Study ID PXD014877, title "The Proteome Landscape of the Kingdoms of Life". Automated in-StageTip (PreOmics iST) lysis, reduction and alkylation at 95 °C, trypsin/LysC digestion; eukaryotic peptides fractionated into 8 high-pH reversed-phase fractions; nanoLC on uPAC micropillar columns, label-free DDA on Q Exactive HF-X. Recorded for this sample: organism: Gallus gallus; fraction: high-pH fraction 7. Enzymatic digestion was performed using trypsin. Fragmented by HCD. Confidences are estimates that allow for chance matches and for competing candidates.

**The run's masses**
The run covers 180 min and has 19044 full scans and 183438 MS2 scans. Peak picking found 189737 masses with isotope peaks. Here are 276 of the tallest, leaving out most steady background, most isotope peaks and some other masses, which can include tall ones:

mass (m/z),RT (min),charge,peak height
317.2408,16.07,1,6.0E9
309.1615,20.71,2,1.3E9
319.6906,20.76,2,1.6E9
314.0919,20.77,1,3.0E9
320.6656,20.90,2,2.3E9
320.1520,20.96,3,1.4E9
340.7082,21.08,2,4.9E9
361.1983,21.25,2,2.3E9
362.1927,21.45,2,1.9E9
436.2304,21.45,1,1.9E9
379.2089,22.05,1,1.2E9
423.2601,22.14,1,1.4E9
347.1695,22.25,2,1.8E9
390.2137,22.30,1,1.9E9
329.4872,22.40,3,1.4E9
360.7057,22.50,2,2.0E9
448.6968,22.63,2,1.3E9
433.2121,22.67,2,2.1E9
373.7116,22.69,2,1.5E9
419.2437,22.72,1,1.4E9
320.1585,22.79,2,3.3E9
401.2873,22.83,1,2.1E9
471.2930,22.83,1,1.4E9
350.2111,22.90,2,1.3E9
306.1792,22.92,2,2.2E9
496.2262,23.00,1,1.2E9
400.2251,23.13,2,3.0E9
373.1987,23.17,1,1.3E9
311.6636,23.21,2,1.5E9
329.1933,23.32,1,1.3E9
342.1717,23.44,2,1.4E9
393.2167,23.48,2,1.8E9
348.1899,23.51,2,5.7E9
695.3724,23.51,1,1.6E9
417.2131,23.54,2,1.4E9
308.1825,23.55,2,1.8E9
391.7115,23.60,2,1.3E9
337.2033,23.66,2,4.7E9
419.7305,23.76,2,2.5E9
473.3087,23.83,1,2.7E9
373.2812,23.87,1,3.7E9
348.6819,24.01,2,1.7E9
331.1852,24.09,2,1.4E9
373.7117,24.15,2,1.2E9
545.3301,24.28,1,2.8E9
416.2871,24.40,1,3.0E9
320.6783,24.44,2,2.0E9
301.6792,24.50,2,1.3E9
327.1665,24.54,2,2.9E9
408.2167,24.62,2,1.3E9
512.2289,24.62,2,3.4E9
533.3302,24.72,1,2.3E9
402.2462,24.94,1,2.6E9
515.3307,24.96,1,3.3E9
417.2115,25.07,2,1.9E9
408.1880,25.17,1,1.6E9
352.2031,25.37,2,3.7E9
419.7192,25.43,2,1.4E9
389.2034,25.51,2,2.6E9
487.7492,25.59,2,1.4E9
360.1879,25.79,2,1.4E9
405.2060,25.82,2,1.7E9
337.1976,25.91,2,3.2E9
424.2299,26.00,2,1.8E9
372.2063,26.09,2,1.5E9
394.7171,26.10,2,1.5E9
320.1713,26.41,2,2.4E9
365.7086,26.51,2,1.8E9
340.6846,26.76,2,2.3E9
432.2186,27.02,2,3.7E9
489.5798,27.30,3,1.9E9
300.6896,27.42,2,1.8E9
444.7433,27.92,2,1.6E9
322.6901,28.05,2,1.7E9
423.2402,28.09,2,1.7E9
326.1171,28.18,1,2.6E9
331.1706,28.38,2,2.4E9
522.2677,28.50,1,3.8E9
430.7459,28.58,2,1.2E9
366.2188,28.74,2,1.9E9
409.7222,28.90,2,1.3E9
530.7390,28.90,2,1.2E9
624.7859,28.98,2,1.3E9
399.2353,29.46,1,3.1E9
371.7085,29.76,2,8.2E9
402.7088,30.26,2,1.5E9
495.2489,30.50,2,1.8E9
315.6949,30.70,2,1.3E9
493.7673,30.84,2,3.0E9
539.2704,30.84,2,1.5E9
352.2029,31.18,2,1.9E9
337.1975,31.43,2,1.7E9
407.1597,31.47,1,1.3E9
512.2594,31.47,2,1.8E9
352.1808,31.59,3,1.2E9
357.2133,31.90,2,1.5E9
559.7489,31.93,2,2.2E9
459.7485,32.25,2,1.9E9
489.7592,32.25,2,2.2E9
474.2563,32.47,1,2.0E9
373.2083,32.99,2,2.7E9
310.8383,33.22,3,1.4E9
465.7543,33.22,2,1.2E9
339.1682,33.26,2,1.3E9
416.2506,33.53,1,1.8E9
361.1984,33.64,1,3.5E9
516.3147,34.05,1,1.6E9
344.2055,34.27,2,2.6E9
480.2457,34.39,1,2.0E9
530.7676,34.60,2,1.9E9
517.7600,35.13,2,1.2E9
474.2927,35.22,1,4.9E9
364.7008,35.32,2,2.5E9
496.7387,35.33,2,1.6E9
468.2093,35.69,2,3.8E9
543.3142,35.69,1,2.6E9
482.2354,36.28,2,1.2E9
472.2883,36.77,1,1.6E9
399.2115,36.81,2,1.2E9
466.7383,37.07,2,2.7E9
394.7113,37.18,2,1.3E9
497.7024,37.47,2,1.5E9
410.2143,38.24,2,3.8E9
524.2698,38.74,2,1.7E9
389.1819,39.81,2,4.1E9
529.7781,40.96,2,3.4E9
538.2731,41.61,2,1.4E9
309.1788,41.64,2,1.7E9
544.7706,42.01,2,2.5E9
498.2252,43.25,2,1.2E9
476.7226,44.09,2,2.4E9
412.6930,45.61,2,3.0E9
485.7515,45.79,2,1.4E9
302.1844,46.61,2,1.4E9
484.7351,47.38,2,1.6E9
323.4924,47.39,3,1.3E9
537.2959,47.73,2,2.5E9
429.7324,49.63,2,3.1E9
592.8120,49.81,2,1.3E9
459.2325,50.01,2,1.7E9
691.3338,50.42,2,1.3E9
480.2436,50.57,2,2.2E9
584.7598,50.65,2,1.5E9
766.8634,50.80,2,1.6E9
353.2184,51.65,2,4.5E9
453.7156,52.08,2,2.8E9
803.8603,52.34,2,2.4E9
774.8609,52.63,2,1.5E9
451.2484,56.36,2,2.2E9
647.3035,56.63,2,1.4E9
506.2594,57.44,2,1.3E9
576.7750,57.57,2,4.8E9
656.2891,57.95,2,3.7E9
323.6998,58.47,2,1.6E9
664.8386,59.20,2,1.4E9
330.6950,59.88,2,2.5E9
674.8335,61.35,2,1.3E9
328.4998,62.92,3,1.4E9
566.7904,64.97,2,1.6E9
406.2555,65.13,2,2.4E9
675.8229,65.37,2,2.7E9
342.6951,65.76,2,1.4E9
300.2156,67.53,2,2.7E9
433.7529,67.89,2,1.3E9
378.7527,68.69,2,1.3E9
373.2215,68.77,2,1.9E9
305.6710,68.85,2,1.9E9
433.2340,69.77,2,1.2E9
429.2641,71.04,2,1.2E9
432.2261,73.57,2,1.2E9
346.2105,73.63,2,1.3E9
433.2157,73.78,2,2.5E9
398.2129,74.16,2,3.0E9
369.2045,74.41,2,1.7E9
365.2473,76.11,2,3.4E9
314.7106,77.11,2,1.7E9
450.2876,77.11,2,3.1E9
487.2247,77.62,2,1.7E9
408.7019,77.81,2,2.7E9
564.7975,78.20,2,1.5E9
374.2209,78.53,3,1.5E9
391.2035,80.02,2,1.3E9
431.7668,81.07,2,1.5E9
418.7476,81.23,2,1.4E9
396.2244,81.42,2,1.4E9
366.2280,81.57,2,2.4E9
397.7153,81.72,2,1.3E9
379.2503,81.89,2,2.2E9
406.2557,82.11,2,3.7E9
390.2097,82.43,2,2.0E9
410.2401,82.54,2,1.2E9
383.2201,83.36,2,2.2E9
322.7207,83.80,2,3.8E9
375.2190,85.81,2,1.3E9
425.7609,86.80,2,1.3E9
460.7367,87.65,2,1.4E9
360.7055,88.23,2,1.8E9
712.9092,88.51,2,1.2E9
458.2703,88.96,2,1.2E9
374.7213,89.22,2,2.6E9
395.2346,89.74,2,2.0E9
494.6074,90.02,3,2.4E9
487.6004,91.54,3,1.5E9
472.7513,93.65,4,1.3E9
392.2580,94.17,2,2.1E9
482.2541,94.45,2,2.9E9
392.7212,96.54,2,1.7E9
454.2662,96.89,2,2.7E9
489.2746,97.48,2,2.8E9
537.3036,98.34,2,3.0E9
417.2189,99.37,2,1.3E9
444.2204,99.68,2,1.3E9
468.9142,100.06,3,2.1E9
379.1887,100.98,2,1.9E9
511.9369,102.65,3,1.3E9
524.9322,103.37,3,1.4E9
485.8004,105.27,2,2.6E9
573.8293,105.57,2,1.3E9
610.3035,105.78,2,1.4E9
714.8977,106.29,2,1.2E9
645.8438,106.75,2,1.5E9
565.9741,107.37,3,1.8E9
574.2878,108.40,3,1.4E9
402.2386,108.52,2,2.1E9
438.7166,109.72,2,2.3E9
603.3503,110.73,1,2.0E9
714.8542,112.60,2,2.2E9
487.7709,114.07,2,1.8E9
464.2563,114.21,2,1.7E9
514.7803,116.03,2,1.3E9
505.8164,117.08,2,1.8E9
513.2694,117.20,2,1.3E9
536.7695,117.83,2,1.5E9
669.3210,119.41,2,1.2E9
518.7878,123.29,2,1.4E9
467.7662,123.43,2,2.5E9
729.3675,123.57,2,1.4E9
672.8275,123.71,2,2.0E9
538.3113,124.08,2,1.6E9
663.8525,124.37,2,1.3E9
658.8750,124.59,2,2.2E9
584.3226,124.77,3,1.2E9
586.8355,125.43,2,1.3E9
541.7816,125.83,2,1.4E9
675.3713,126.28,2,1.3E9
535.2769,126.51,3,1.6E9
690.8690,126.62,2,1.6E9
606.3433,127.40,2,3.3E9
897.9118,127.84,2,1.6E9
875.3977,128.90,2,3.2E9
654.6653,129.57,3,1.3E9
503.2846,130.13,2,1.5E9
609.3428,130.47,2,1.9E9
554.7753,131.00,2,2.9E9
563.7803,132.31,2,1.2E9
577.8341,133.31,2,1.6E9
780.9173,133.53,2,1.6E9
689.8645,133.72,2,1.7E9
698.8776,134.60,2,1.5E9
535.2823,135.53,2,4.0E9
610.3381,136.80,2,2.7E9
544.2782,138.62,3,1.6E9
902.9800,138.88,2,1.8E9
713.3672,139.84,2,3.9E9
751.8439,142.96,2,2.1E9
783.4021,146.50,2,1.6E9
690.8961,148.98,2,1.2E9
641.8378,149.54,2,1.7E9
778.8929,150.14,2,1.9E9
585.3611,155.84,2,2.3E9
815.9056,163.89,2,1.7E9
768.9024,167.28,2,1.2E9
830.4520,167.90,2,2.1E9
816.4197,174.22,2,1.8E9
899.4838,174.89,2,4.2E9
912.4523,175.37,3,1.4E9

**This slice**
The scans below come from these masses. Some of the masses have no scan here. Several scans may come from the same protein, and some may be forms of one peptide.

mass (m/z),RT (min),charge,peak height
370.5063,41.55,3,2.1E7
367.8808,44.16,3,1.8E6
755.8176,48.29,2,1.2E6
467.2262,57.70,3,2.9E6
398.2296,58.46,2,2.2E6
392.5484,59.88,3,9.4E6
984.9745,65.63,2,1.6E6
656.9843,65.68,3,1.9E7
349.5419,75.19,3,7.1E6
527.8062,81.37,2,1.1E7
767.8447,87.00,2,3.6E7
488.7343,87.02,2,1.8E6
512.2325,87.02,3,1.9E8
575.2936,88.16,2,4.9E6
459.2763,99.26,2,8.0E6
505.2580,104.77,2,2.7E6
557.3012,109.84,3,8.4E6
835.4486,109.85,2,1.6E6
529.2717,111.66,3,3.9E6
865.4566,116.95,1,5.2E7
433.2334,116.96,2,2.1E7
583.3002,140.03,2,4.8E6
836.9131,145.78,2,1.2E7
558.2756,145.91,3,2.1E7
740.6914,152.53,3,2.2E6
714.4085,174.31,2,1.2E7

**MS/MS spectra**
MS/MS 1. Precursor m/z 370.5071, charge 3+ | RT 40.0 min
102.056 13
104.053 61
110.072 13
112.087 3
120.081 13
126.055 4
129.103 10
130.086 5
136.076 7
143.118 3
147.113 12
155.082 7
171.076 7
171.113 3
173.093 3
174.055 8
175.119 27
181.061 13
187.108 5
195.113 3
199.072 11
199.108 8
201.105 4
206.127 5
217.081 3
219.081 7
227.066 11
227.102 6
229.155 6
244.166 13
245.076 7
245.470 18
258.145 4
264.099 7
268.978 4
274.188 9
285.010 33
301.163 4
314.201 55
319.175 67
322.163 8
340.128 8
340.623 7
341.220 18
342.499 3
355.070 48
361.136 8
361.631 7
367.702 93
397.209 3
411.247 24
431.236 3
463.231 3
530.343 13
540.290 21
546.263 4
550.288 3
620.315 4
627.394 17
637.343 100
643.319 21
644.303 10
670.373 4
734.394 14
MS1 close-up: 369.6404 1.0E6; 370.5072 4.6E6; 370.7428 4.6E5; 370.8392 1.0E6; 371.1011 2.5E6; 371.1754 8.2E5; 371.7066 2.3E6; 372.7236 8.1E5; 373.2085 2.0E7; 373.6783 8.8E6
Proposed sequence: EDMPPEHVR (99%)
From: Pre-mRNA-processing-splicing factor 8 (PRPF8, A0A8V1ACE0) (or a close relative)
Explained peaks:
m/z 175.119: y1
m/z 274.188: y2
m/z 411.247: y3
m/z 206.127: y3++
m/z 540.290: y4
m/z 637.343: y5
m/z 319.175: y5++
m/z 734.394: y6
m/z 367.702: y6++
m/z 245.470: y6+++
m/z 245.076: b2
m/z 620.315: y5-NH3
m/z 227.066: b2-H2O
m/z 102.056: a1
m/z 217.081: a2
m/z 195.113: PP internal
m/z 199.108: PE-CO internal
m/z 227.102: PE internal
m/z 463.231: PEHV internal
m/z 104.053: imm. M
m/z 110.072: imm. H
m/z 112.087: imm. R-NH3

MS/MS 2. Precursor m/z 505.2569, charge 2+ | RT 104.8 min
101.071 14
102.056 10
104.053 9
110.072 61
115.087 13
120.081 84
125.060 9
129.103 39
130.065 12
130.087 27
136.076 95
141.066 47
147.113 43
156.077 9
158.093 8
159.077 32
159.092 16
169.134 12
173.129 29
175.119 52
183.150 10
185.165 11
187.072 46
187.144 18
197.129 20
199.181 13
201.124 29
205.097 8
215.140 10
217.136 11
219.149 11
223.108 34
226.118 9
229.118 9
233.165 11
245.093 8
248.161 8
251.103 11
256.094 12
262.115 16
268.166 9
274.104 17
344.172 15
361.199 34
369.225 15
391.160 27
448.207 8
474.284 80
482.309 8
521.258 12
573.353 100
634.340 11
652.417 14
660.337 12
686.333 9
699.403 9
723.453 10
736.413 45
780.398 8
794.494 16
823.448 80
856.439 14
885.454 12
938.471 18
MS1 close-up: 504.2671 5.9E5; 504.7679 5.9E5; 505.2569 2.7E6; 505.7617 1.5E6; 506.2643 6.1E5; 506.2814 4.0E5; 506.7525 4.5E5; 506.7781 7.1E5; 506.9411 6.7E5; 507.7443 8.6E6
Proposed sequence: ADSYVLWR (99%)
From: C-type lectin domain-containing protein (LOC121113331, A0A8V0XWV6)
Explained peaks:
m/z 175.119: y1
m/z 361.199: y2
m/z 474.284: y3
m/z 573.353: y4
m/z 736.413: y5
m/z 823.448: y6
m/z 938.471: y7
m/z 187.072: b2
m/z 274.104: b3
m/z 158.093: y1-NH3
m/z 344.172: y2-NH3
m/z 256.094: b3-H2O
m/z 159.077: a2
m/z 223.108: SY-CO internal
m/z 251.103: SY internal
m/z 136.076: imm. Y
m/z 159.092: imm. W

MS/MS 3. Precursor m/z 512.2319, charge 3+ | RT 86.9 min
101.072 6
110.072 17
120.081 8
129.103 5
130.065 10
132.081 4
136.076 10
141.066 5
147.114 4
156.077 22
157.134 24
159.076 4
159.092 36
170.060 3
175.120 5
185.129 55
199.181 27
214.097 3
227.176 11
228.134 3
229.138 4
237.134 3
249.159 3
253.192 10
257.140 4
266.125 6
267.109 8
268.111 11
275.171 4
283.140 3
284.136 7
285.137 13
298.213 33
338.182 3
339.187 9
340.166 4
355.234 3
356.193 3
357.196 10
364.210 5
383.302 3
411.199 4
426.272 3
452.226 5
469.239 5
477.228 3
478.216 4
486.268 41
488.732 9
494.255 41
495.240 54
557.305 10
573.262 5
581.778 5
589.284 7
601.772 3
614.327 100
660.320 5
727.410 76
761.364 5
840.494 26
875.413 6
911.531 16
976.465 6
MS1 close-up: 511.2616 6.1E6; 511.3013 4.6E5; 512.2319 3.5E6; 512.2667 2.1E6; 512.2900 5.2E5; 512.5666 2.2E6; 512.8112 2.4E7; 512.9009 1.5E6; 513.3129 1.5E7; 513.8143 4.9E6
Proposed sequence: ADWWTNTAHYNR (90%)
From: Pre-mRNA-processing-splicing factor 8 (PRPF8, A0A8V1ACE0)
Explained peaks:
m/z 175.120: y1
m/z 452.226: y3
m/z 589.284: y4
m/z 660.320: y5
m/z 761.364: y6
m/z 875.413: y7
m/z 976.465: y8
m/z 488.732: y8++
m/z 581.778: y9++
m/z 573.262: y9-NH3++
m/z 159.076: a2
m/z 110.072: imm. H
m/z 136.076: imm. Y
m/z 159.092: imm. W
Probable second peptide in the scan: IAIIGAPNAGK/2 at m/z 512.81, with y1 147.114, b2 185.129, y3 275.171, b3 298.213, y5 486.268, y6 557.305, y7 614.327, y8 727.410, y9 840.494, y10 911.531

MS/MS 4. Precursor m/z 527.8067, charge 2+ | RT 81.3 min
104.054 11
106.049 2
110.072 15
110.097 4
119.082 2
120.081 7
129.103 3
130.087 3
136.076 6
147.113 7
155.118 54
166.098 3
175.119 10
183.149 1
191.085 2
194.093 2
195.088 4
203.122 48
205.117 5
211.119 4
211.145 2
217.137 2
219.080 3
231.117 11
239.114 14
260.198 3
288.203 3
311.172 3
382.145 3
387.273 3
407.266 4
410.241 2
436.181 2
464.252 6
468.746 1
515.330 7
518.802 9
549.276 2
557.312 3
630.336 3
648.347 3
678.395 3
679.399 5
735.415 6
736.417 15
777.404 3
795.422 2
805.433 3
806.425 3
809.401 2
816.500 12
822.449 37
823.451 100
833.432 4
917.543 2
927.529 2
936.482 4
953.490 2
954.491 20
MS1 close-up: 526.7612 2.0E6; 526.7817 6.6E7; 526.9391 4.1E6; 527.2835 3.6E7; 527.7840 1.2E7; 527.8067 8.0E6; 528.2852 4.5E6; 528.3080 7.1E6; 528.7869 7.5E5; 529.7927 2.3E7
Proposed sequence: HTPNVVFIK (90%)
From: Pre-mRNA-processing-splicing factor 8 (PRPF8, A0A8V1ACE0)
Explained peaks:
m/z 147.113: y1
m/z 260.198: y2
m/z 407.266: y3
m/z 816.500: y7
m/z 917.543: y8
m/z 239.114: b2
m/z 549.276: b5
m/z 648.347: b6
m/z 795.422: b7
m/z 129.103: y1-H2O
m/z 130.087: y1-NH3
m/z 630.336: b6-H2O
m/z 777.404: b7-H2O
m/z 211.119: a2
m/z 518.802: prec-H2O++
m/z 110.072: imm. H
m/z 120.081: imm. F

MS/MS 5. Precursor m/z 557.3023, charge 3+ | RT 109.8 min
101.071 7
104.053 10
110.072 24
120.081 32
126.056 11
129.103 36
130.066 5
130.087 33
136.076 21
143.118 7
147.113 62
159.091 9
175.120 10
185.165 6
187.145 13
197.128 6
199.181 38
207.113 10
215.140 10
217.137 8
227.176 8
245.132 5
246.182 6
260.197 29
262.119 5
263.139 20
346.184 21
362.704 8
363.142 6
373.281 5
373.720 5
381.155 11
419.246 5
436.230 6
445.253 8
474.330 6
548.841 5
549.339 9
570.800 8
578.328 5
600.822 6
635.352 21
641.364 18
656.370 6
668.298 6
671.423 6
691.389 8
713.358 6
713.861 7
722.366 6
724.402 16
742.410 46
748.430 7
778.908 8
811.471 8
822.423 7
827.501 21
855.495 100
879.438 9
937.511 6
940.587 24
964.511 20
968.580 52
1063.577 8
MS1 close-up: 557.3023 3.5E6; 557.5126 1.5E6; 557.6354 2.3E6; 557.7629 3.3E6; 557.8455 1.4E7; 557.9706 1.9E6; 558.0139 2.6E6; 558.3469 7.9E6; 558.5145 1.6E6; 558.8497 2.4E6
Proposed sequence: LIENHVSELGGFQVK (99%)
From: Myosin phosphatase Rho-interacting protein (MPRIP, A0A8V0ZS46)
Explained peaks:
m/z 147.113: y1
m/z 246.182: y2
m/z 578.328: y5
m/z 635.352: y6
m/z 748.430: y7
m/z 964.511: y9
m/z 1063.577: y10
m/z 600.822: y11++
m/z 722.366: y13++
m/z 778.908: y14++
m/z 227.176: b2
m/z 129.103: y1-H2O
m/z 130.087: y1-NH3
m/z 713.358: y13-H2O++
m/z 199.181: a2
m/z 262.119: GGF internal
m/z 363.142: ENH-H2O internal
m/z 381.155: ENH internal
m/z 101.071: imm. Q
m/z 110.072: imm. H
m/z 120.081: imm. F
m/z 713.861: y13-H2O++ 13C

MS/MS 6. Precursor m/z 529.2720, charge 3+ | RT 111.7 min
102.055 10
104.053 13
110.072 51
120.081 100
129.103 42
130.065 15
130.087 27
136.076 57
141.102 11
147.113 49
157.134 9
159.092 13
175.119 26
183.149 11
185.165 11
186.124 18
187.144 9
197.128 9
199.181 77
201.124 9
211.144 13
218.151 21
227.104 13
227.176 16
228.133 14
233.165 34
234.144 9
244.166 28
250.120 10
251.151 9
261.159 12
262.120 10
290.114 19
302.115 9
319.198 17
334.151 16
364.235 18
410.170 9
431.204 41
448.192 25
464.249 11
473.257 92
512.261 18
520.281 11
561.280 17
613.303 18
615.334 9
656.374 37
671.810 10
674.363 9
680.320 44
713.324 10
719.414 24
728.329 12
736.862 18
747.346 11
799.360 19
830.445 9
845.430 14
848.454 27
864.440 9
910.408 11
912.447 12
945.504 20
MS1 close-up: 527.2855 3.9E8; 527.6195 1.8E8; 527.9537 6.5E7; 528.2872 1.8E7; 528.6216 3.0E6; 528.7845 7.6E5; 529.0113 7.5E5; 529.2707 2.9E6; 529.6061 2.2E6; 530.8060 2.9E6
Proposed sequence: LIVD(-h2o)HNIADYMTAK (85%)
From: Pre-mRNA-processing-splicing factor 8 (PRPF8, A0A8V1ACE0)
Explained peaks:
m/z 147.113: y1
m/z 218.151: y2
m/z 319.198: y3
m/z 613.303: y5
m/z 728.329: y6
m/z 799.360: y7
m/z 912.447: y8
m/z 680.320: y12++
m/z 736.862: y13++
m/z 227.176: b2
m/z 674.363: b6
m/z 129.103: y1-H2O
m/z 130.087: y1-NH3
m/z 201.124: y2-NH3
m/z 671.810: y12-NH3++
m/z 199.181: a2
m/z 334.151: VD(-h2o)H internal
m/z 448.192: VD(-h2o)HN internal
m/z 104.053: imm. M
m/z 110.072: imm. H
m/z 136.076: imm. Y

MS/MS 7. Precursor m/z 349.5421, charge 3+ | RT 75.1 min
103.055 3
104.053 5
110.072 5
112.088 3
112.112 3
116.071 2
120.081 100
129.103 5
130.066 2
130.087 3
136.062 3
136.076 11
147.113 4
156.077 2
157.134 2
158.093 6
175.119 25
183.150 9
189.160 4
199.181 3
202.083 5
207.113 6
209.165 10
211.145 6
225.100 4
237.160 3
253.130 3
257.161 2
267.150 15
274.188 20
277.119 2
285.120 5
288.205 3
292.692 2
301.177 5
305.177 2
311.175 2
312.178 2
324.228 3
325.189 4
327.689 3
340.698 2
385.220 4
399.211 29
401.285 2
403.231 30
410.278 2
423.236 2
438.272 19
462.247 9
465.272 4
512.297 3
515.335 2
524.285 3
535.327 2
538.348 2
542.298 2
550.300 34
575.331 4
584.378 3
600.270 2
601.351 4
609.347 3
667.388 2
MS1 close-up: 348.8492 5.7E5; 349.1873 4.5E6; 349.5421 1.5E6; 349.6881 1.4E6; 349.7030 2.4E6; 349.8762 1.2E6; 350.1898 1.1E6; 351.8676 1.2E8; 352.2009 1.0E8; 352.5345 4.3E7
Proposed sequence: PLINPISHR (99%)
From: Pre-mRNA-processing-splicing factor 8 (PRPF8, A0A8V1ACE0)
Explained peaks:
m/z 175.119: y1
m/z 312.178: y2
m/z 399.211: y3
m/z 512.297: y4
m/z 609.347: y5
m/z 305.177: y5++
m/z 211.145: b2
m/z 324.228: b3
m/z 438.272: b4
m/z 535.327: b5
m/z 158.093: y1-NH3
m/z 183.150: a2
m/z 410.278: a4
m/z 325.189: INP internal
m/z 110.072: imm. H
m/z 112.088: imm. R-NH3

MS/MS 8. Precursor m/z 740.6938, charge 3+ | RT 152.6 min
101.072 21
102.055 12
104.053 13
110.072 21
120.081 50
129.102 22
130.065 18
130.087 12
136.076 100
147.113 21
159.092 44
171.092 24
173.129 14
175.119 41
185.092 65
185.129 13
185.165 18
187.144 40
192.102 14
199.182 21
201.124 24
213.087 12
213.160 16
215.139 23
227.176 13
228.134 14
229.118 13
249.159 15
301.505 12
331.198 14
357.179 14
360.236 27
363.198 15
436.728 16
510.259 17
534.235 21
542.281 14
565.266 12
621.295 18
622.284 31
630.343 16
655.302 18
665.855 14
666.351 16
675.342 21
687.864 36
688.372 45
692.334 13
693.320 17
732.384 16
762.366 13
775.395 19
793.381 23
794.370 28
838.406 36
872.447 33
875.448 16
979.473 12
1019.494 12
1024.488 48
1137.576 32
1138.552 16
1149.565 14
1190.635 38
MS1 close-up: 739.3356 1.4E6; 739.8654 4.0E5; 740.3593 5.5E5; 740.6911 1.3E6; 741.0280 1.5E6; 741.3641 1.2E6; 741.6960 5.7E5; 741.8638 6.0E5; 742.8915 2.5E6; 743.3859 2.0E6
Proposed sequence: ITDAYLDQYLWYEADK(cam)R (40%)
From: Pre-mRNA-processing-splicing factor 8 (PRPF8, A0A8V1ACE0), if the peptide is right
Explained peaks:
m/z 175.119: y1
m/z 360.236: y2
m/z 675.342: y5
m/z 838.406: y6
m/z 1024.488: y7
m/z 1137.576: y8
m/z 215.139: b2
m/z 187.144: a2
m/z 357.179: LDQ internal
m/z 101.072: imm. Q
m/z 102.055: imm. E
m/z 136.076: imm. Y
m/z 159.092: imm. W

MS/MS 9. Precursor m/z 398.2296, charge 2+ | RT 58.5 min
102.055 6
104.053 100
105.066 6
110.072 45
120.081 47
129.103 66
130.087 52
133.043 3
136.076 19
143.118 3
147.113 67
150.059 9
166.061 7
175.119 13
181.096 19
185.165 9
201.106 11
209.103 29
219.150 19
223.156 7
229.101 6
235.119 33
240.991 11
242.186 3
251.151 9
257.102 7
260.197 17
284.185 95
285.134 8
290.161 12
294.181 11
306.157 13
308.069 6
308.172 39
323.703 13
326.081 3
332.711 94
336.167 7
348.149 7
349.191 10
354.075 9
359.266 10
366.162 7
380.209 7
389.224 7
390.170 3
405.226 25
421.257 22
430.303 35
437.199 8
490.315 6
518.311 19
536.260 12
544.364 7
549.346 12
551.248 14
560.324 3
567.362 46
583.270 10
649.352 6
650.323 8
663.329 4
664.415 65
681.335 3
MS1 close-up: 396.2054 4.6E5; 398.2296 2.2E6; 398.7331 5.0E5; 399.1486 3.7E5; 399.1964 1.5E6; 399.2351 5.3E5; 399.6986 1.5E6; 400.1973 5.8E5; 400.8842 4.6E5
Proposed sequence: MPHAVLK (99%)
From: Pre-mRNA-processing-splicing factor 8 (PRPF8, A0A8V1ACE0) (or a close relative)
Explained peaks:
m/z 147.113: y1
m/z 260.197: y2
m/z 359.266: y3
m/z 430.303: y4
m/z 567.362: y5
m/z 284.185: y5++
m/z 664.415: y6
m/z 332.711: y6++
m/z 229.101: b2
m/z 366.162: b3
m/z 437.199: b4
m/z 649.352: b6
m/z 129.103: y1-H2O
m/z 130.087: y1-NH3
m/z 242.186: y2-H2O
m/z 348.149: b3-H2O
m/z 201.106: a2
m/z 389.224: prec-H2O++
m/z 209.103: HA internal
m/z 235.119: PH internal
m/z 306.157: PHA internal
m/z 308.172: HAV internal
m/z 405.226: PHAV internal
m/z 421.257: HAVL internal
m/z 518.311: PHAVL internal
m/z 104.053: imm. M
m/z 110.072: imm. H

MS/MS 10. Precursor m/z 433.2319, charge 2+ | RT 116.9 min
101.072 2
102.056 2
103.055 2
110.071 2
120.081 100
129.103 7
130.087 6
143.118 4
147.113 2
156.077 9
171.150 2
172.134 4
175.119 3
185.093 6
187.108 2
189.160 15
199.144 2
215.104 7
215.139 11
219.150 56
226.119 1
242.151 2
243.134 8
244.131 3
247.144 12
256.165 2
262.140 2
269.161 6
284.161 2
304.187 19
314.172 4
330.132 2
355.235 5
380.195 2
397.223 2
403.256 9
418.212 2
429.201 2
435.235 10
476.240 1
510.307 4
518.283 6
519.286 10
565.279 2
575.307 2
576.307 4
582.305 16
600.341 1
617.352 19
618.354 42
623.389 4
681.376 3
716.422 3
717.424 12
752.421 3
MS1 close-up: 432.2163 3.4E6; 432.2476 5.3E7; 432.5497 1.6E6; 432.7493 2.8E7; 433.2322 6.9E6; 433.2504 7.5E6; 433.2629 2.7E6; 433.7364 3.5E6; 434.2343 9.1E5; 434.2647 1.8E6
Proposed sequence: (ac)-AAVFPYR (99%)
From: Pre-mRNA-processing-splicing factor 8 (PRPF8, A0A8V1ACE0)
Explained peaks:
m/z 175.119: y1
m/z 435.235: y3
m/z 582.305: y4
m/z 681.376: y5
m/z 185.093: b2
m/z 284.161: b3
m/z 418.212: y3-NH3
m/z 565.279: y4-NH3
m/z 256.165: a3
m/z 120.081: imm. F

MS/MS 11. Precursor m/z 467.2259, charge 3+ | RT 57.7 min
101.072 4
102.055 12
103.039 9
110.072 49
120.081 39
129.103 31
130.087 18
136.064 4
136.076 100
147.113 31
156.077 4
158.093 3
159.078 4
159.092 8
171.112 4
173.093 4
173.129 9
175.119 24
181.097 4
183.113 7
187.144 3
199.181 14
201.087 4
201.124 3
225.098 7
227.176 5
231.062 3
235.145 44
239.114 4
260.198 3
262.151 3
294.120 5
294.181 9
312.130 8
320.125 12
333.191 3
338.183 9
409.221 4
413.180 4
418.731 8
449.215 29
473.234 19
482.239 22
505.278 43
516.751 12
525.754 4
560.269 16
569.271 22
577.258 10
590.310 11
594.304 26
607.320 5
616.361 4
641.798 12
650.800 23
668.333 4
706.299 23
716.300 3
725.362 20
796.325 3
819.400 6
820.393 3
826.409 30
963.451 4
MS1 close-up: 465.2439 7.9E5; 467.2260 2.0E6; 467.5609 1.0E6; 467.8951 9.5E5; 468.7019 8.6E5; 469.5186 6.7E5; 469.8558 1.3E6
Proposed sequence: VYSSHTGYPGGFK (99%)
From: Large ribosomal subunit protein uL13m (MRPL13, A0A8V0XXP4)
Explained peaks:
m/z 147.113: y1
m/z 294.181: y2
m/z 505.278: y5
m/z 668.333: y6
m/z 725.362: y7
m/z 826.409: y8
m/z 482.239: y9++
m/z 525.754: y10++
m/z 569.271: y11++
m/z 650.800: y12++
m/z 129.103: y1-H2O
m/z 130.087: y1-NH3
m/z 333.191: y3-H2O
m/z 473.234: y9-H2O++
m/z 516.751: y10-H2O++
m/z 560.269: y11-H2O++
m/z 641.798: y12-H2O++
m/z 235.145: a2
m/z 159.078: TG internal
m/z 225.098: SH internal
m/z 239.114: HT internal
m/z 294.120: SSH-H2O internal
m/z 312.130: SSH internal
m/z 413.180: SSHT internal
m/z 110.072: imm. H
m/z 120.081: imm. F
m/z 136.076: imm. Y

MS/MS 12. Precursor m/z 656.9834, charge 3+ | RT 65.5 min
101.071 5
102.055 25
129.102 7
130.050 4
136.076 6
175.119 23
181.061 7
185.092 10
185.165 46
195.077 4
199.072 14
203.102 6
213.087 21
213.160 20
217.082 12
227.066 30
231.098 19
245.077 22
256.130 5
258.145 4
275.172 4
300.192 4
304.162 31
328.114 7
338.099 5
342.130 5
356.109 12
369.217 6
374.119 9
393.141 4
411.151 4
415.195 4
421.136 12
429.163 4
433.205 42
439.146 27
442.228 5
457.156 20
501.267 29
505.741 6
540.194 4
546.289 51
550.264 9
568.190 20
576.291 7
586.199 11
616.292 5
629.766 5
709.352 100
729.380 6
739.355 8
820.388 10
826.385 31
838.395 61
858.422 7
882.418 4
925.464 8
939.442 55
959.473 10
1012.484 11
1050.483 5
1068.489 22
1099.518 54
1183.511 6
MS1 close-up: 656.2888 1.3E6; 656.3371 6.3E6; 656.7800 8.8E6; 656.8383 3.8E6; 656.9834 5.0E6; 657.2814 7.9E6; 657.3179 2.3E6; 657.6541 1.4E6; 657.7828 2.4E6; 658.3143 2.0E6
Proposed sequence: PSEKPDVEQTELDPEQK (90%)
From: Myosin phosphatase Rho-interacting protein (MPRIP, A0A8V0ZS46)
Explained peaks:
m/z 275.172: y2
m/z 501.267: y4
m/z 616.292: y5
m/z 729.380: y6
m/z 858.422: y7
m/z 959.473: y8
m/z 185.092: b2
m/z 442.228: b4
m/z 882.418: b8
m/z 505.741: b9++
m/z 129.102: y1-H2O
m/z 258.145: y2-NH3
m/z 433.205: b8-NH3++
m/z 101.071: imm. Q
m/z 102.055: imm. E

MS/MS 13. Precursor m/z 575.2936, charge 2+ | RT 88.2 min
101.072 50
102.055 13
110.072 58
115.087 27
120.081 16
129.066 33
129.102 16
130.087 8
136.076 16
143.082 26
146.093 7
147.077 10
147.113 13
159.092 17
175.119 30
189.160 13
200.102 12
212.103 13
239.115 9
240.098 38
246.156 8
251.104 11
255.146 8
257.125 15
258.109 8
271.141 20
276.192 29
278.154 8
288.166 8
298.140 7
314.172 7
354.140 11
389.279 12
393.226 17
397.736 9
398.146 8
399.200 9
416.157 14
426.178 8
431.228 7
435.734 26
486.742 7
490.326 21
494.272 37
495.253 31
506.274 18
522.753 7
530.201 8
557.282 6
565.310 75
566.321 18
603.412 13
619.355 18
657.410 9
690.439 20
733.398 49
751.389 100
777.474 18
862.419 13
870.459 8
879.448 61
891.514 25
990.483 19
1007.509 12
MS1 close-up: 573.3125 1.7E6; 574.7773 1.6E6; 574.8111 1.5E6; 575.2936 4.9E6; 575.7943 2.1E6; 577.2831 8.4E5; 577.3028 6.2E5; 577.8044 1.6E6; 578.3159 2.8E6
Proposed sequence: AAQQWATFAR (99%)
From: Large ribosomal subunit protein uL13m (MRPL13, A0A8V0XXP4)
Explained peaks:
m/z 175.119: y1
m/z 246.156: y2
m/z 393.226: y3
m/z 494.272: y4
m/z 565.310: y5
m/z 751.389: y6
m/z 879.448: y7
m/z 1007.509: y8
m/z 143.082: b2
m/z 271.141: b3
m/z 399.200: b4
m/z 862.419: y7-NH3
m/z 990.483: y8-NH3
m/z 495.253: y8-H2O++
m/z 115.087: a2
m/z 200.102: AQ internal
m/z 257.125: QQ internal
m/z 101.072: imm. Q
m/z 120.081: imm. F
m/z 159.092: imm. W

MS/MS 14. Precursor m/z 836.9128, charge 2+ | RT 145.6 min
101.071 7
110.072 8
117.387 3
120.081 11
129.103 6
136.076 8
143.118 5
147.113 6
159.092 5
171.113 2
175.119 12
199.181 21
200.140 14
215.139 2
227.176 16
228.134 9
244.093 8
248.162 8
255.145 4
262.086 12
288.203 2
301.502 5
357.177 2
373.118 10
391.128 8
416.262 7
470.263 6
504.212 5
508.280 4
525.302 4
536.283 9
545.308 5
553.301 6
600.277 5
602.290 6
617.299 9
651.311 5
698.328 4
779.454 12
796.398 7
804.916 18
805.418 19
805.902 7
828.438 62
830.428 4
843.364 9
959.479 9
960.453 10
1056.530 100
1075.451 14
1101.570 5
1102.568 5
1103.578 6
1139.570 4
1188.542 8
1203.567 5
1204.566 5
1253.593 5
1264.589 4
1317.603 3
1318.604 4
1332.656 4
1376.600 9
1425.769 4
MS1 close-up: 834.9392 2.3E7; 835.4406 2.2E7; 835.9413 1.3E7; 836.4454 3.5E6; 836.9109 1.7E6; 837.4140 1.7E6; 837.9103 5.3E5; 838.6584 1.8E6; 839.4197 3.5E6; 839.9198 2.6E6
Proposed sequence: LLENM(ox)PMPWEQIR (99%)
From: Pre-mRNA-processing-splicing factor 8 (PRPF8, A0A8V1ACE0) (or a close relative)
Explained peaks:
m/z 175.119: y1
m/z 288.203: y2
m/z 416.262: y3
m/z 545.308: y4
m/z 828.438: y6
m/z 959.479: y7
m/z 1056.530: y8
m/z 1203.567: y9
m/z 602.290: y9++
m/z 1317.603: y10
m/z 227.176: b2
m/z 470.263: b4
m/z 617.299: b5
m/z 1139.570: y9-CH4SO
m/z 553.301: b5-CH4SO
m/z 600.277: b5-NH3
m/z 199.181: a2
m/z 804.916: prec-CH4SO++
m/z 244.093: EN internal
m/z 262.086: NM(ox) internal
m/z 357.177: LEN internal
m/z 373.118: ENM(ox)-H2O internal
m/z 391.128: ENM(ox) internal
m/z 504.212: LENM(ox) internal
m/z 101.071: imm. Q
m/z 159.092: imm. W
m/z 805.418: prec-CH4SO++ 13C
m/z 1204.566: y9 13C

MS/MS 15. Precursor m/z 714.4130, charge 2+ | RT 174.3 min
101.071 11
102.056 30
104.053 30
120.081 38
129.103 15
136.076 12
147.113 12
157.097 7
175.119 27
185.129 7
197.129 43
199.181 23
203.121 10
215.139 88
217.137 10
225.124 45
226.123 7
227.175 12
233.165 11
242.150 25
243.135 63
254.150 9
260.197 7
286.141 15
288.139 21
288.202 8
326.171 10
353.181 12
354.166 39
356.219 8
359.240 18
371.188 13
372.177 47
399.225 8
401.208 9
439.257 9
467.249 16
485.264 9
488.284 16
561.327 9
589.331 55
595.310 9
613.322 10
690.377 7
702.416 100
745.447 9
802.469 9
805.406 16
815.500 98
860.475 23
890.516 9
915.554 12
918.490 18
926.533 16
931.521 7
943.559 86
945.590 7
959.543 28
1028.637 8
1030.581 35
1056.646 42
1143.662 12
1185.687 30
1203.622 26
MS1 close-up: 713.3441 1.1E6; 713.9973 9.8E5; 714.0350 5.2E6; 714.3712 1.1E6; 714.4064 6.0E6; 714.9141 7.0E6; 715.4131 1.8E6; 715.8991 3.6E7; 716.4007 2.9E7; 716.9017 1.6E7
Proposed sequence: ELELQILTEAIR (90%)
From: Rho guanine nucleotide exchange factor 7 (ARHGEF7, A0A3Q2TZR1)
Explained peaks:
m/z 175.119: y1
m/z 288.202: y2
m/z 359.240: y3
m/z 488.284: y4
m/z 589.331: y5
m/z 702.416: y6
m/z 815.500: y7
m/z 943.559: y8
m/z 1056.646: y9
m/z 1185.687: y10
m/z 243.135: b2
m/z 372.177: b3
m/z 485.264: b4
m/z 613.322: b5
m/z 926.533: y8-NH3
m/z 225.124: b2-H2O
m/z 354.166: b3-H2O
m/z 467.249: b4-H2O
m/z 595.310: b5-H2O
m/z 102.056: a1
m/z 215.139: a2
m/z 185.129: AI internal
m/z 199.181: IL-CO internal
m/z 227.175: IL internal
m/z 242.150: LQ internal
m/z 356.219: LEL internal
m/z 101.071: imm. Q

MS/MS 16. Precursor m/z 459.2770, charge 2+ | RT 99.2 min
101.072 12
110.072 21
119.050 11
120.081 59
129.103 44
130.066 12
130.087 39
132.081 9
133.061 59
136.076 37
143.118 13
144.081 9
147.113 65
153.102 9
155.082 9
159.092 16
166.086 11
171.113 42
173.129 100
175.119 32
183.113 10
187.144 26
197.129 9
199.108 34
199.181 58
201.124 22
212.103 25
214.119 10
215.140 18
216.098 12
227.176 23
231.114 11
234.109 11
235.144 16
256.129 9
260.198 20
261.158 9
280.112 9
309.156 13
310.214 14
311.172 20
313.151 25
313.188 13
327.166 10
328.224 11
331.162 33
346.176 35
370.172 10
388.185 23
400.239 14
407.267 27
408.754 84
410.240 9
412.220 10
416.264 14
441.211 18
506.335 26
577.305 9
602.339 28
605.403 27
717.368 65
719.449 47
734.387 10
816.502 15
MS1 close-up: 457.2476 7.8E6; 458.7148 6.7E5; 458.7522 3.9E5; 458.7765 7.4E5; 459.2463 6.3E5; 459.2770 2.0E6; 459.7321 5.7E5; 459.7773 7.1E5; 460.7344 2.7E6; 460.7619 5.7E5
Against scan 4, the neutral mass is about 137.06 Da lighter. The peaks in common include that scan's y1, y2, y3 and y7. Moved by the same mass: scan 4's b5 to 412.220 (b4 here).
Proposed sequence: TPNVVFIK (99%)
From: Pre-mRNA-processing-splicing factor 8 (PRPF8, A0A8V1ACE0)
Explained peaks:
m/z 147.113: y1
m/z 260.198: y2
m/z 407.267: y3
m/z 506.335: y4
m/z 605.403: y5
m/z 719.449: y6
m/z 816.502: y7
m/z 408.754: y7++
m/z 199.108: b2
m/z 313.151: b3
m/z 412.220: b4
m/z 129.103: y1-H2O
m/z 130.087: y1-NH3
m/z 400.239: y7-NH3++
m/z 171.113: a2
m/z 311.172: PNV internal
m/z 313.188: NVV internal
m/z 410.240: PNVV internal
m/z 120.081: imm. F

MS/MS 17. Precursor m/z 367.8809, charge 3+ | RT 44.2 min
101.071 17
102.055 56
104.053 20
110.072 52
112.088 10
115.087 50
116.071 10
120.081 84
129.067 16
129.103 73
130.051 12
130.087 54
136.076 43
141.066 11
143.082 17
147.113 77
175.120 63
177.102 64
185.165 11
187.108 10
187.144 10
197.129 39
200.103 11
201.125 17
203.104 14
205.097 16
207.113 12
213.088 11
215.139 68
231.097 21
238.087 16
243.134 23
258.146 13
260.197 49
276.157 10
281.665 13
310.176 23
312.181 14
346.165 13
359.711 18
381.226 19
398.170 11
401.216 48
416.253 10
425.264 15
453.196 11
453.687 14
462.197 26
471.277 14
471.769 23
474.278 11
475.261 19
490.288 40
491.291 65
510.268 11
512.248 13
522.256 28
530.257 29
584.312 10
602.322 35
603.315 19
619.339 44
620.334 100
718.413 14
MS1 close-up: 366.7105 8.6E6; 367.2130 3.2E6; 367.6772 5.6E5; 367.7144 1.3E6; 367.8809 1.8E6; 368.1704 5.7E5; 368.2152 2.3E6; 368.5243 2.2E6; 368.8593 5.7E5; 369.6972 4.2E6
Proposed sequence: AAQLVGHLHR (99%)
From: Basic helix-loop-helix family member e40 (BHLHE40, A0A8V0ZLK4)
Explained peaks:
m/z 175.120: y1
m/z 312.181: y2
m/z 425.264: y3
m/z 281.665: y4++
m/z 619.339: y5
m/z 310.176: y5++
m/z 718.413: y6
m/z 359.711: y6++
m/z 416.253: y7++
m/z 143.082: b2
m/z 602.322: y5-NH3
m/z 471.769: y8-NH3++
m/z 115.087: a2
m/z 101.071: imm. Q
m/z 110.072: imm. H
m/z 112.088: imm. R-NH3

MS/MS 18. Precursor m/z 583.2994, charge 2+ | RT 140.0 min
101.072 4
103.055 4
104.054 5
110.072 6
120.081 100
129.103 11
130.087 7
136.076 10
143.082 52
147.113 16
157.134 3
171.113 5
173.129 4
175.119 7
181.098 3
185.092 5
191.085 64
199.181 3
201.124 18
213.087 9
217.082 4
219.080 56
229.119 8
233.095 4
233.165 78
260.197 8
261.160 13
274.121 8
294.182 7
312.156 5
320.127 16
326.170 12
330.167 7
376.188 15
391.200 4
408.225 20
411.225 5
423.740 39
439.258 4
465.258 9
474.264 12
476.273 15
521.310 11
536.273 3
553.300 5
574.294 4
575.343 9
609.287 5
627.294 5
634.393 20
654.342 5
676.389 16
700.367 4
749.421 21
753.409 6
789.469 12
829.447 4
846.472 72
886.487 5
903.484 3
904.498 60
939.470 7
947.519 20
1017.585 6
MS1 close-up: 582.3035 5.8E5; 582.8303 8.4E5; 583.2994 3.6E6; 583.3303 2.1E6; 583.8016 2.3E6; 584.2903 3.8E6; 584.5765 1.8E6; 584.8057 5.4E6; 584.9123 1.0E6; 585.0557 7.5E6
Proposed sequence: SMTPDLLNFK (99%)
From: Myosin phosphatase Rho-interacting protein (MPRIP, A0A8V0ZS46)
Explained peaks:
m/z 147.113: y1
m/z 294.182: y2
m/z 408.225: y3
m/z 521.310: y4
m/z 634.393: y5
m/z 749.421: y6
m/z 846.472: y7
m/z 423.740: y7++
m/z 947.519: y8
m/z 474.264: y8++
m/z 219.080: b2
m/z 320.127: b3
m/z 129.103: y1-H2O
m/z 130.087: y1-NH3
m/z 391.200: y3-NH3
m/z 829.447: y7-NH3
m/z 465.258: y8-H2O++
m/z 191.085: a2
m/z 574.294: prec-H2O++
m/z 185.092: PD-CO internal
m/z 201.124: DL-CO internal
m/z 213.087: PD internal
m/z 229.119: DL internal
m/z 233.095: MT internal
m/z 326.170: PDL internal
m/z 439.258: PDLL internal
m/z 553.300: PDLLN internal
m/z 700.367: PDLLNF internal
m/z 104.054: imm. M
m/z 120.081: imm. F

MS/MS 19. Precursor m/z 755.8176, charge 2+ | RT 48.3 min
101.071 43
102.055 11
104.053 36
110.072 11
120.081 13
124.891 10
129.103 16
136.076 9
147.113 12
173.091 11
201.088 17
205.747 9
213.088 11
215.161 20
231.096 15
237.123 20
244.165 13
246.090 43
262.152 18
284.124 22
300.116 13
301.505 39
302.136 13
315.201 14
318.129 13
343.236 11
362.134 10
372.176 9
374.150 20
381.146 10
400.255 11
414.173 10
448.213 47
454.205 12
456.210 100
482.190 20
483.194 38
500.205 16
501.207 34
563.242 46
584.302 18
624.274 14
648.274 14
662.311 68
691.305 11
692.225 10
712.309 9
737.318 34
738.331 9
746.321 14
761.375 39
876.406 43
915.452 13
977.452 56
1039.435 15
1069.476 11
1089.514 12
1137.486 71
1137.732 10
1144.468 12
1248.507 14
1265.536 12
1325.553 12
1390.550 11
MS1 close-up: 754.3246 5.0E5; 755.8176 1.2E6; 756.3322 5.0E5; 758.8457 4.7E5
Proposed sequence: MNQC(cam)TDVVDGESR (99%)
From: Myosin phosphatase Rho-interacting protein (MPRIP, A0A8V0ZS46)
Explained peaks:
m/z 262.152: y2
m/z 448.213: y4
m/z 563.242: y5
m/z 662.311: y6
m/z 761.375: y7
m/z 876.406: y8
m/z 977.452: y9
m/z 1137.486: y10
m/z 1265.536: y11
m/z 246.090: b2
m/z 374.150: b3
m/z 1248.507: y11-NH3
m/z 624.274: y11-H2O++
m/z 101.071: imm. Q
m/z 102.055: imm. E
m/z 104.053: imm. M

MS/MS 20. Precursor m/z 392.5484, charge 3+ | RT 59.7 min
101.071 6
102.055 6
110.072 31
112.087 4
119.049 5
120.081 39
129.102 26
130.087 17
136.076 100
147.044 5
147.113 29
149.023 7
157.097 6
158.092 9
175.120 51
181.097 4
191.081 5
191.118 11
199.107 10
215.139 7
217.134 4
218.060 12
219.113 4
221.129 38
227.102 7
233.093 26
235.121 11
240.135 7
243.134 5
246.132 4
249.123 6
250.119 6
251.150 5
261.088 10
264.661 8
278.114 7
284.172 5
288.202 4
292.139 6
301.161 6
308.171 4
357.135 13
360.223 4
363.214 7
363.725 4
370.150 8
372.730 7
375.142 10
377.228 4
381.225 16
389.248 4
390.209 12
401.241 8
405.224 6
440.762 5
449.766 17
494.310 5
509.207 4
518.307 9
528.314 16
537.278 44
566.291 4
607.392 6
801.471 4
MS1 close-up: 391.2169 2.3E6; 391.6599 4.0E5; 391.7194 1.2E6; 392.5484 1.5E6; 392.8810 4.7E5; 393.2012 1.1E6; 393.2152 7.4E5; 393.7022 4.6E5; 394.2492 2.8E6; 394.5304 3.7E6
Proposed sequence: YNPGHLLPHK (99%)
From: Plasma alpha-L-fucosidase (FUCA2, Q9BTY2, Homo sapiens)
Explained peaks:
m/z 147.113: y1
m/z 284.172: y2
m/z 381.225: y3
m/z 191.118: y3++
m/z 494.310: y4
m/z 607.392: y5
m/z 372.730: y6++
m/z 801.471: y7
m/z 401.241: y7++
m/z 449.766: y8++
m/z 278.114: b2
m/z 129.102: y1-H2O
m/z 130.087: y1-NH3
m/z 363.214: y3-H2O
m/z 261.088: b2-NH3
m/z 250.119: a2
m/z 292.139: PGH internal
m/z 308.171: GHL internal
m/z 405.224: PGHL internal
m/z 518.307: PGHLL internal
m/z 110.072: imm. H
m/z 136.076: imm. Y

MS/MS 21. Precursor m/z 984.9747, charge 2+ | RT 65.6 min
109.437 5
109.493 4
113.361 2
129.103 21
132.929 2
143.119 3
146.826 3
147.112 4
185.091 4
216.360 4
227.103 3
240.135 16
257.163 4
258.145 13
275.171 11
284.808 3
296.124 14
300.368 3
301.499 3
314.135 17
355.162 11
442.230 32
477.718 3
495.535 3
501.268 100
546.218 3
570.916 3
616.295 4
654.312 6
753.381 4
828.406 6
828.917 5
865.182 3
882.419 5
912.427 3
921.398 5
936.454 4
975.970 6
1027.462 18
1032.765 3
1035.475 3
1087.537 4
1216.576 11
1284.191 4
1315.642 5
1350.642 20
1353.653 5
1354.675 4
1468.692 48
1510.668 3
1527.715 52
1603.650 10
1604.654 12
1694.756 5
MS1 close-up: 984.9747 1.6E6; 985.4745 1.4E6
Same neutral mass as scan 12, at another charge and at about the same time. The peaks in common include that scan's b2, b4, b8, y2, y4 and y5.
Proposed sequence: PSEKPDVEQTELDPEQK (99%)
From: Myosin phosphatase Rho-interacting protein (MPRIP, A0A8V0ZS46)
Explained peaks:
m/z 147.112: y1
m/z 275.171: y2
m/z 501.268: y4
m/z 616.295: y5
m/z 1087.537: y9
m/z 1216.576: y10
m/z 1315.642: y11
m/z 1527.715: y13
m/z 828.406: y14++
m/z 936.454: y16++
m/z 185.091: b2
m/z 314.135: b3
m/z 442.230: b4
m/z 654.312: b6
m/z 753.381: b7
m/z 882.419: b8
m/z 1353.653: b12
m/z 1468.692: b13
m/z 1694.756: b15
m/z 129.103: y1-H2O
m/z 257.163: y2-H2O
m/z 258.145: y2-NH3
m/z 1510.668: y13-NH3
m/z 296.124: b3-H2O
m/z 975.970: prec-H2O++
m/z 227.103: PE internal
m/z 355.162: PEQ internal

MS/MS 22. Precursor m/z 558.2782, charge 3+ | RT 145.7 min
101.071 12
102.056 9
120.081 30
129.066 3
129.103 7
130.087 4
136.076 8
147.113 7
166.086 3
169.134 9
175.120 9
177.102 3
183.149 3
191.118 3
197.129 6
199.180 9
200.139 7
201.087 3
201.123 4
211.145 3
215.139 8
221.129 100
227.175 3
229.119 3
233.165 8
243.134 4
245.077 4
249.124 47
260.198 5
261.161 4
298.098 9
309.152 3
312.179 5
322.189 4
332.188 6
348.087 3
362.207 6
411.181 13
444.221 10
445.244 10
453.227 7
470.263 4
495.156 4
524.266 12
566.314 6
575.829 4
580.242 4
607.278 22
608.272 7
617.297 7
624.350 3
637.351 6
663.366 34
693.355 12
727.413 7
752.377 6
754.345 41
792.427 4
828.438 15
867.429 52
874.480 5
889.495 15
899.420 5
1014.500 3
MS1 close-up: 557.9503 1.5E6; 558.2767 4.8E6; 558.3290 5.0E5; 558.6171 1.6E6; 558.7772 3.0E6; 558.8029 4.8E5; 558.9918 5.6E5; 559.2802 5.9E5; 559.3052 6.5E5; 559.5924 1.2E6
The same neutral mass as scan 14, in a different charge state and at about the same time. Recurring here: scan 14's b2, b4, b5, y1 and y6.
Proposed sequence: LLENM(ox)PMPWEQIR (85%)
From: Pre-mRNA-processing-splicing factor 8 (PRPF8, A0A8V1ACE0) (or a close relative)
Explained peaks:
m/z 175.120: y1
m/z 828.438: y6
m/z 227.175: b2
m/z 470.263: b4
m/z 617.297: b5
m/z 199.180: a2
m/z 101.071: imm. Q
m/z 102.056: imm. E

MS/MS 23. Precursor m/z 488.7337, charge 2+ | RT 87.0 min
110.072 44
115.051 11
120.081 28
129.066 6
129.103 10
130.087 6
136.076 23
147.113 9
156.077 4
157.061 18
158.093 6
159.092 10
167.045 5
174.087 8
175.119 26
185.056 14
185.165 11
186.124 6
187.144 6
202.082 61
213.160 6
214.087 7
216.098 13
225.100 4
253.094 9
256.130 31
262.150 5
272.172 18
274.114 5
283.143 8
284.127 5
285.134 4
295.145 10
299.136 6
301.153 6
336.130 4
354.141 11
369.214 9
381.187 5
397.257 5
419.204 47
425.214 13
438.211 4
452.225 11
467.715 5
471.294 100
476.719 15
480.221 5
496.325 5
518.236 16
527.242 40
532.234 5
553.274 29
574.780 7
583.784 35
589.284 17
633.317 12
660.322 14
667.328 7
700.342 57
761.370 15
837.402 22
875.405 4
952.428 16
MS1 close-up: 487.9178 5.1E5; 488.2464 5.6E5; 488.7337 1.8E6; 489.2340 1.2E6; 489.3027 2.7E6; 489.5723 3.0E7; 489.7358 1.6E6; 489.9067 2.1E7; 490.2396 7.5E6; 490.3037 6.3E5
Compared with scan 3, the neutral mass is about 558.22 Da lighter. The two peak together, so the shorter may have broken off the longer in the ion source. Recurring here: scan 3's y1, y3, y4, y5, y6 and y7.
Proposed sequence: TNTAHYNR (99%)
From: Pre-mRNA-processing-splicing factor 8 (PRPF8, A0A8V1ACE0)
Explained peaks:
m/z 175.119: y1
m/z 452.225: y3
m/z 589.284: y4
m/z 295.145: y4++
m/z 660.322: y5
m/z 761.370: y6
m/z 381.187: y6++
m/z 875.405: y7
m/z 438.211: y7++
m/z 216.098: b2
m/z 158.093: y1-NH3
m/z 299.136: b3-H2O
m/z 480.221: prec-NH3++
m/z 110.072: imm. H
m/z 136.076: imm. Y

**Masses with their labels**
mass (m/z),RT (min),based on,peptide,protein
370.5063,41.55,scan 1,EDMPPEHVR,PRPF8 (or a close relative)
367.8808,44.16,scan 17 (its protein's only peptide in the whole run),AAQLVGHLHR,BHLHE40 (rests on one peptide)
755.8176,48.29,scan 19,MNQC(cam)TDVVDGESR,MPRIP
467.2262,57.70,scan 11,VYSSHTGYPGGFK,MRPL13
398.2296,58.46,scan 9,MPHAVLK,PRPF8 (or a close relative)
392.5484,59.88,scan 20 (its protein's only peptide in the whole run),YNPGHLLPHK,FUCA2 (rests on one peptide)
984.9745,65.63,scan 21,PSEKPDVEQTELDPEQK,MPRIP
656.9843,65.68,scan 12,PSEKPDVEQTELDPEQK,MPRIP
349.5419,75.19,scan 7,PLINPISHR,PRPF8
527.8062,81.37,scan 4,HTPNVVFIK,PRPF8
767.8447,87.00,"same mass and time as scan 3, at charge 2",ADWWTNTAHYNR,PRPF8
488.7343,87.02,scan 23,TNTAHYNR,PRPF8
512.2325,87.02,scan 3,ADWWTNTAHYNR,PRPF8
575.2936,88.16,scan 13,AAQQWATFAR,MRPL13
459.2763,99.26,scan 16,TPNVVFIK,PRPF8
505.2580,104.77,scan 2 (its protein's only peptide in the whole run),ADSYVLWR,C-type lectin domain-containing protein (A0A8V0XWV6) (rests on one peptide)
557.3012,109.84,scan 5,LIENHVSELGGFQVK,MPRIP
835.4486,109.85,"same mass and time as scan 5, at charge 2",LIENHVSELGGFQVK,MPRIP
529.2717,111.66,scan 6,LIVD(-h2o)HNIADYMTAK,PRPF8
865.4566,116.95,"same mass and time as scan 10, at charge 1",(ac)-AAVFPYR,PRPF8
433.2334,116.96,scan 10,(ac)-AAVFPYR,PRPF8
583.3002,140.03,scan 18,SMTPDLLNFK,MPRIP
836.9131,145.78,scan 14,LLENM(ox)PMPWEQIR,PRPF8 (or a close relative)
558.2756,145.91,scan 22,LLENM(ox)PMPWEQIR,PRPF8 (or a close relative)
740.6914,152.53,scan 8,ITDAYLDQYLWYEADK(cam)R (only a guess),"PRPF8, if the peptide is right"
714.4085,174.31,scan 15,ELELQILTEAIR,ARHGEF7

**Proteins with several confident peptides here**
- Scans 1, 3, 4, 6, 7, 9, 10, 14, 16, 22 and 23: 10 peptides of Pre-mRNA-processing-splicing factor 8 (PRPF8, A0A8V1ACE0). These scans cover residues 38-44, 95-103, 131-150, 369-377, 390-398, 783-794 and 1035-1048 of its 2371 residues. 3 of the peptides could also come from a close relative. Scan 8 may belong here too.
- Scans 5, 12, 18, 19 and 21: 4 peptides of Myosin phosphatase Rho-interacting protein (MPRIP, A0A8V0ZS46). These scans cover residues 99-111, 372-381, 515-531 and 1344-1358 of its 2337 residues.
- Scans 11 and 13: 2 peptides of Large ribosomal subunit protein uL13m (MRPL13, A0A8V0XXP4). These scans cover residues 7-16 and 76-88 of its 206 residues.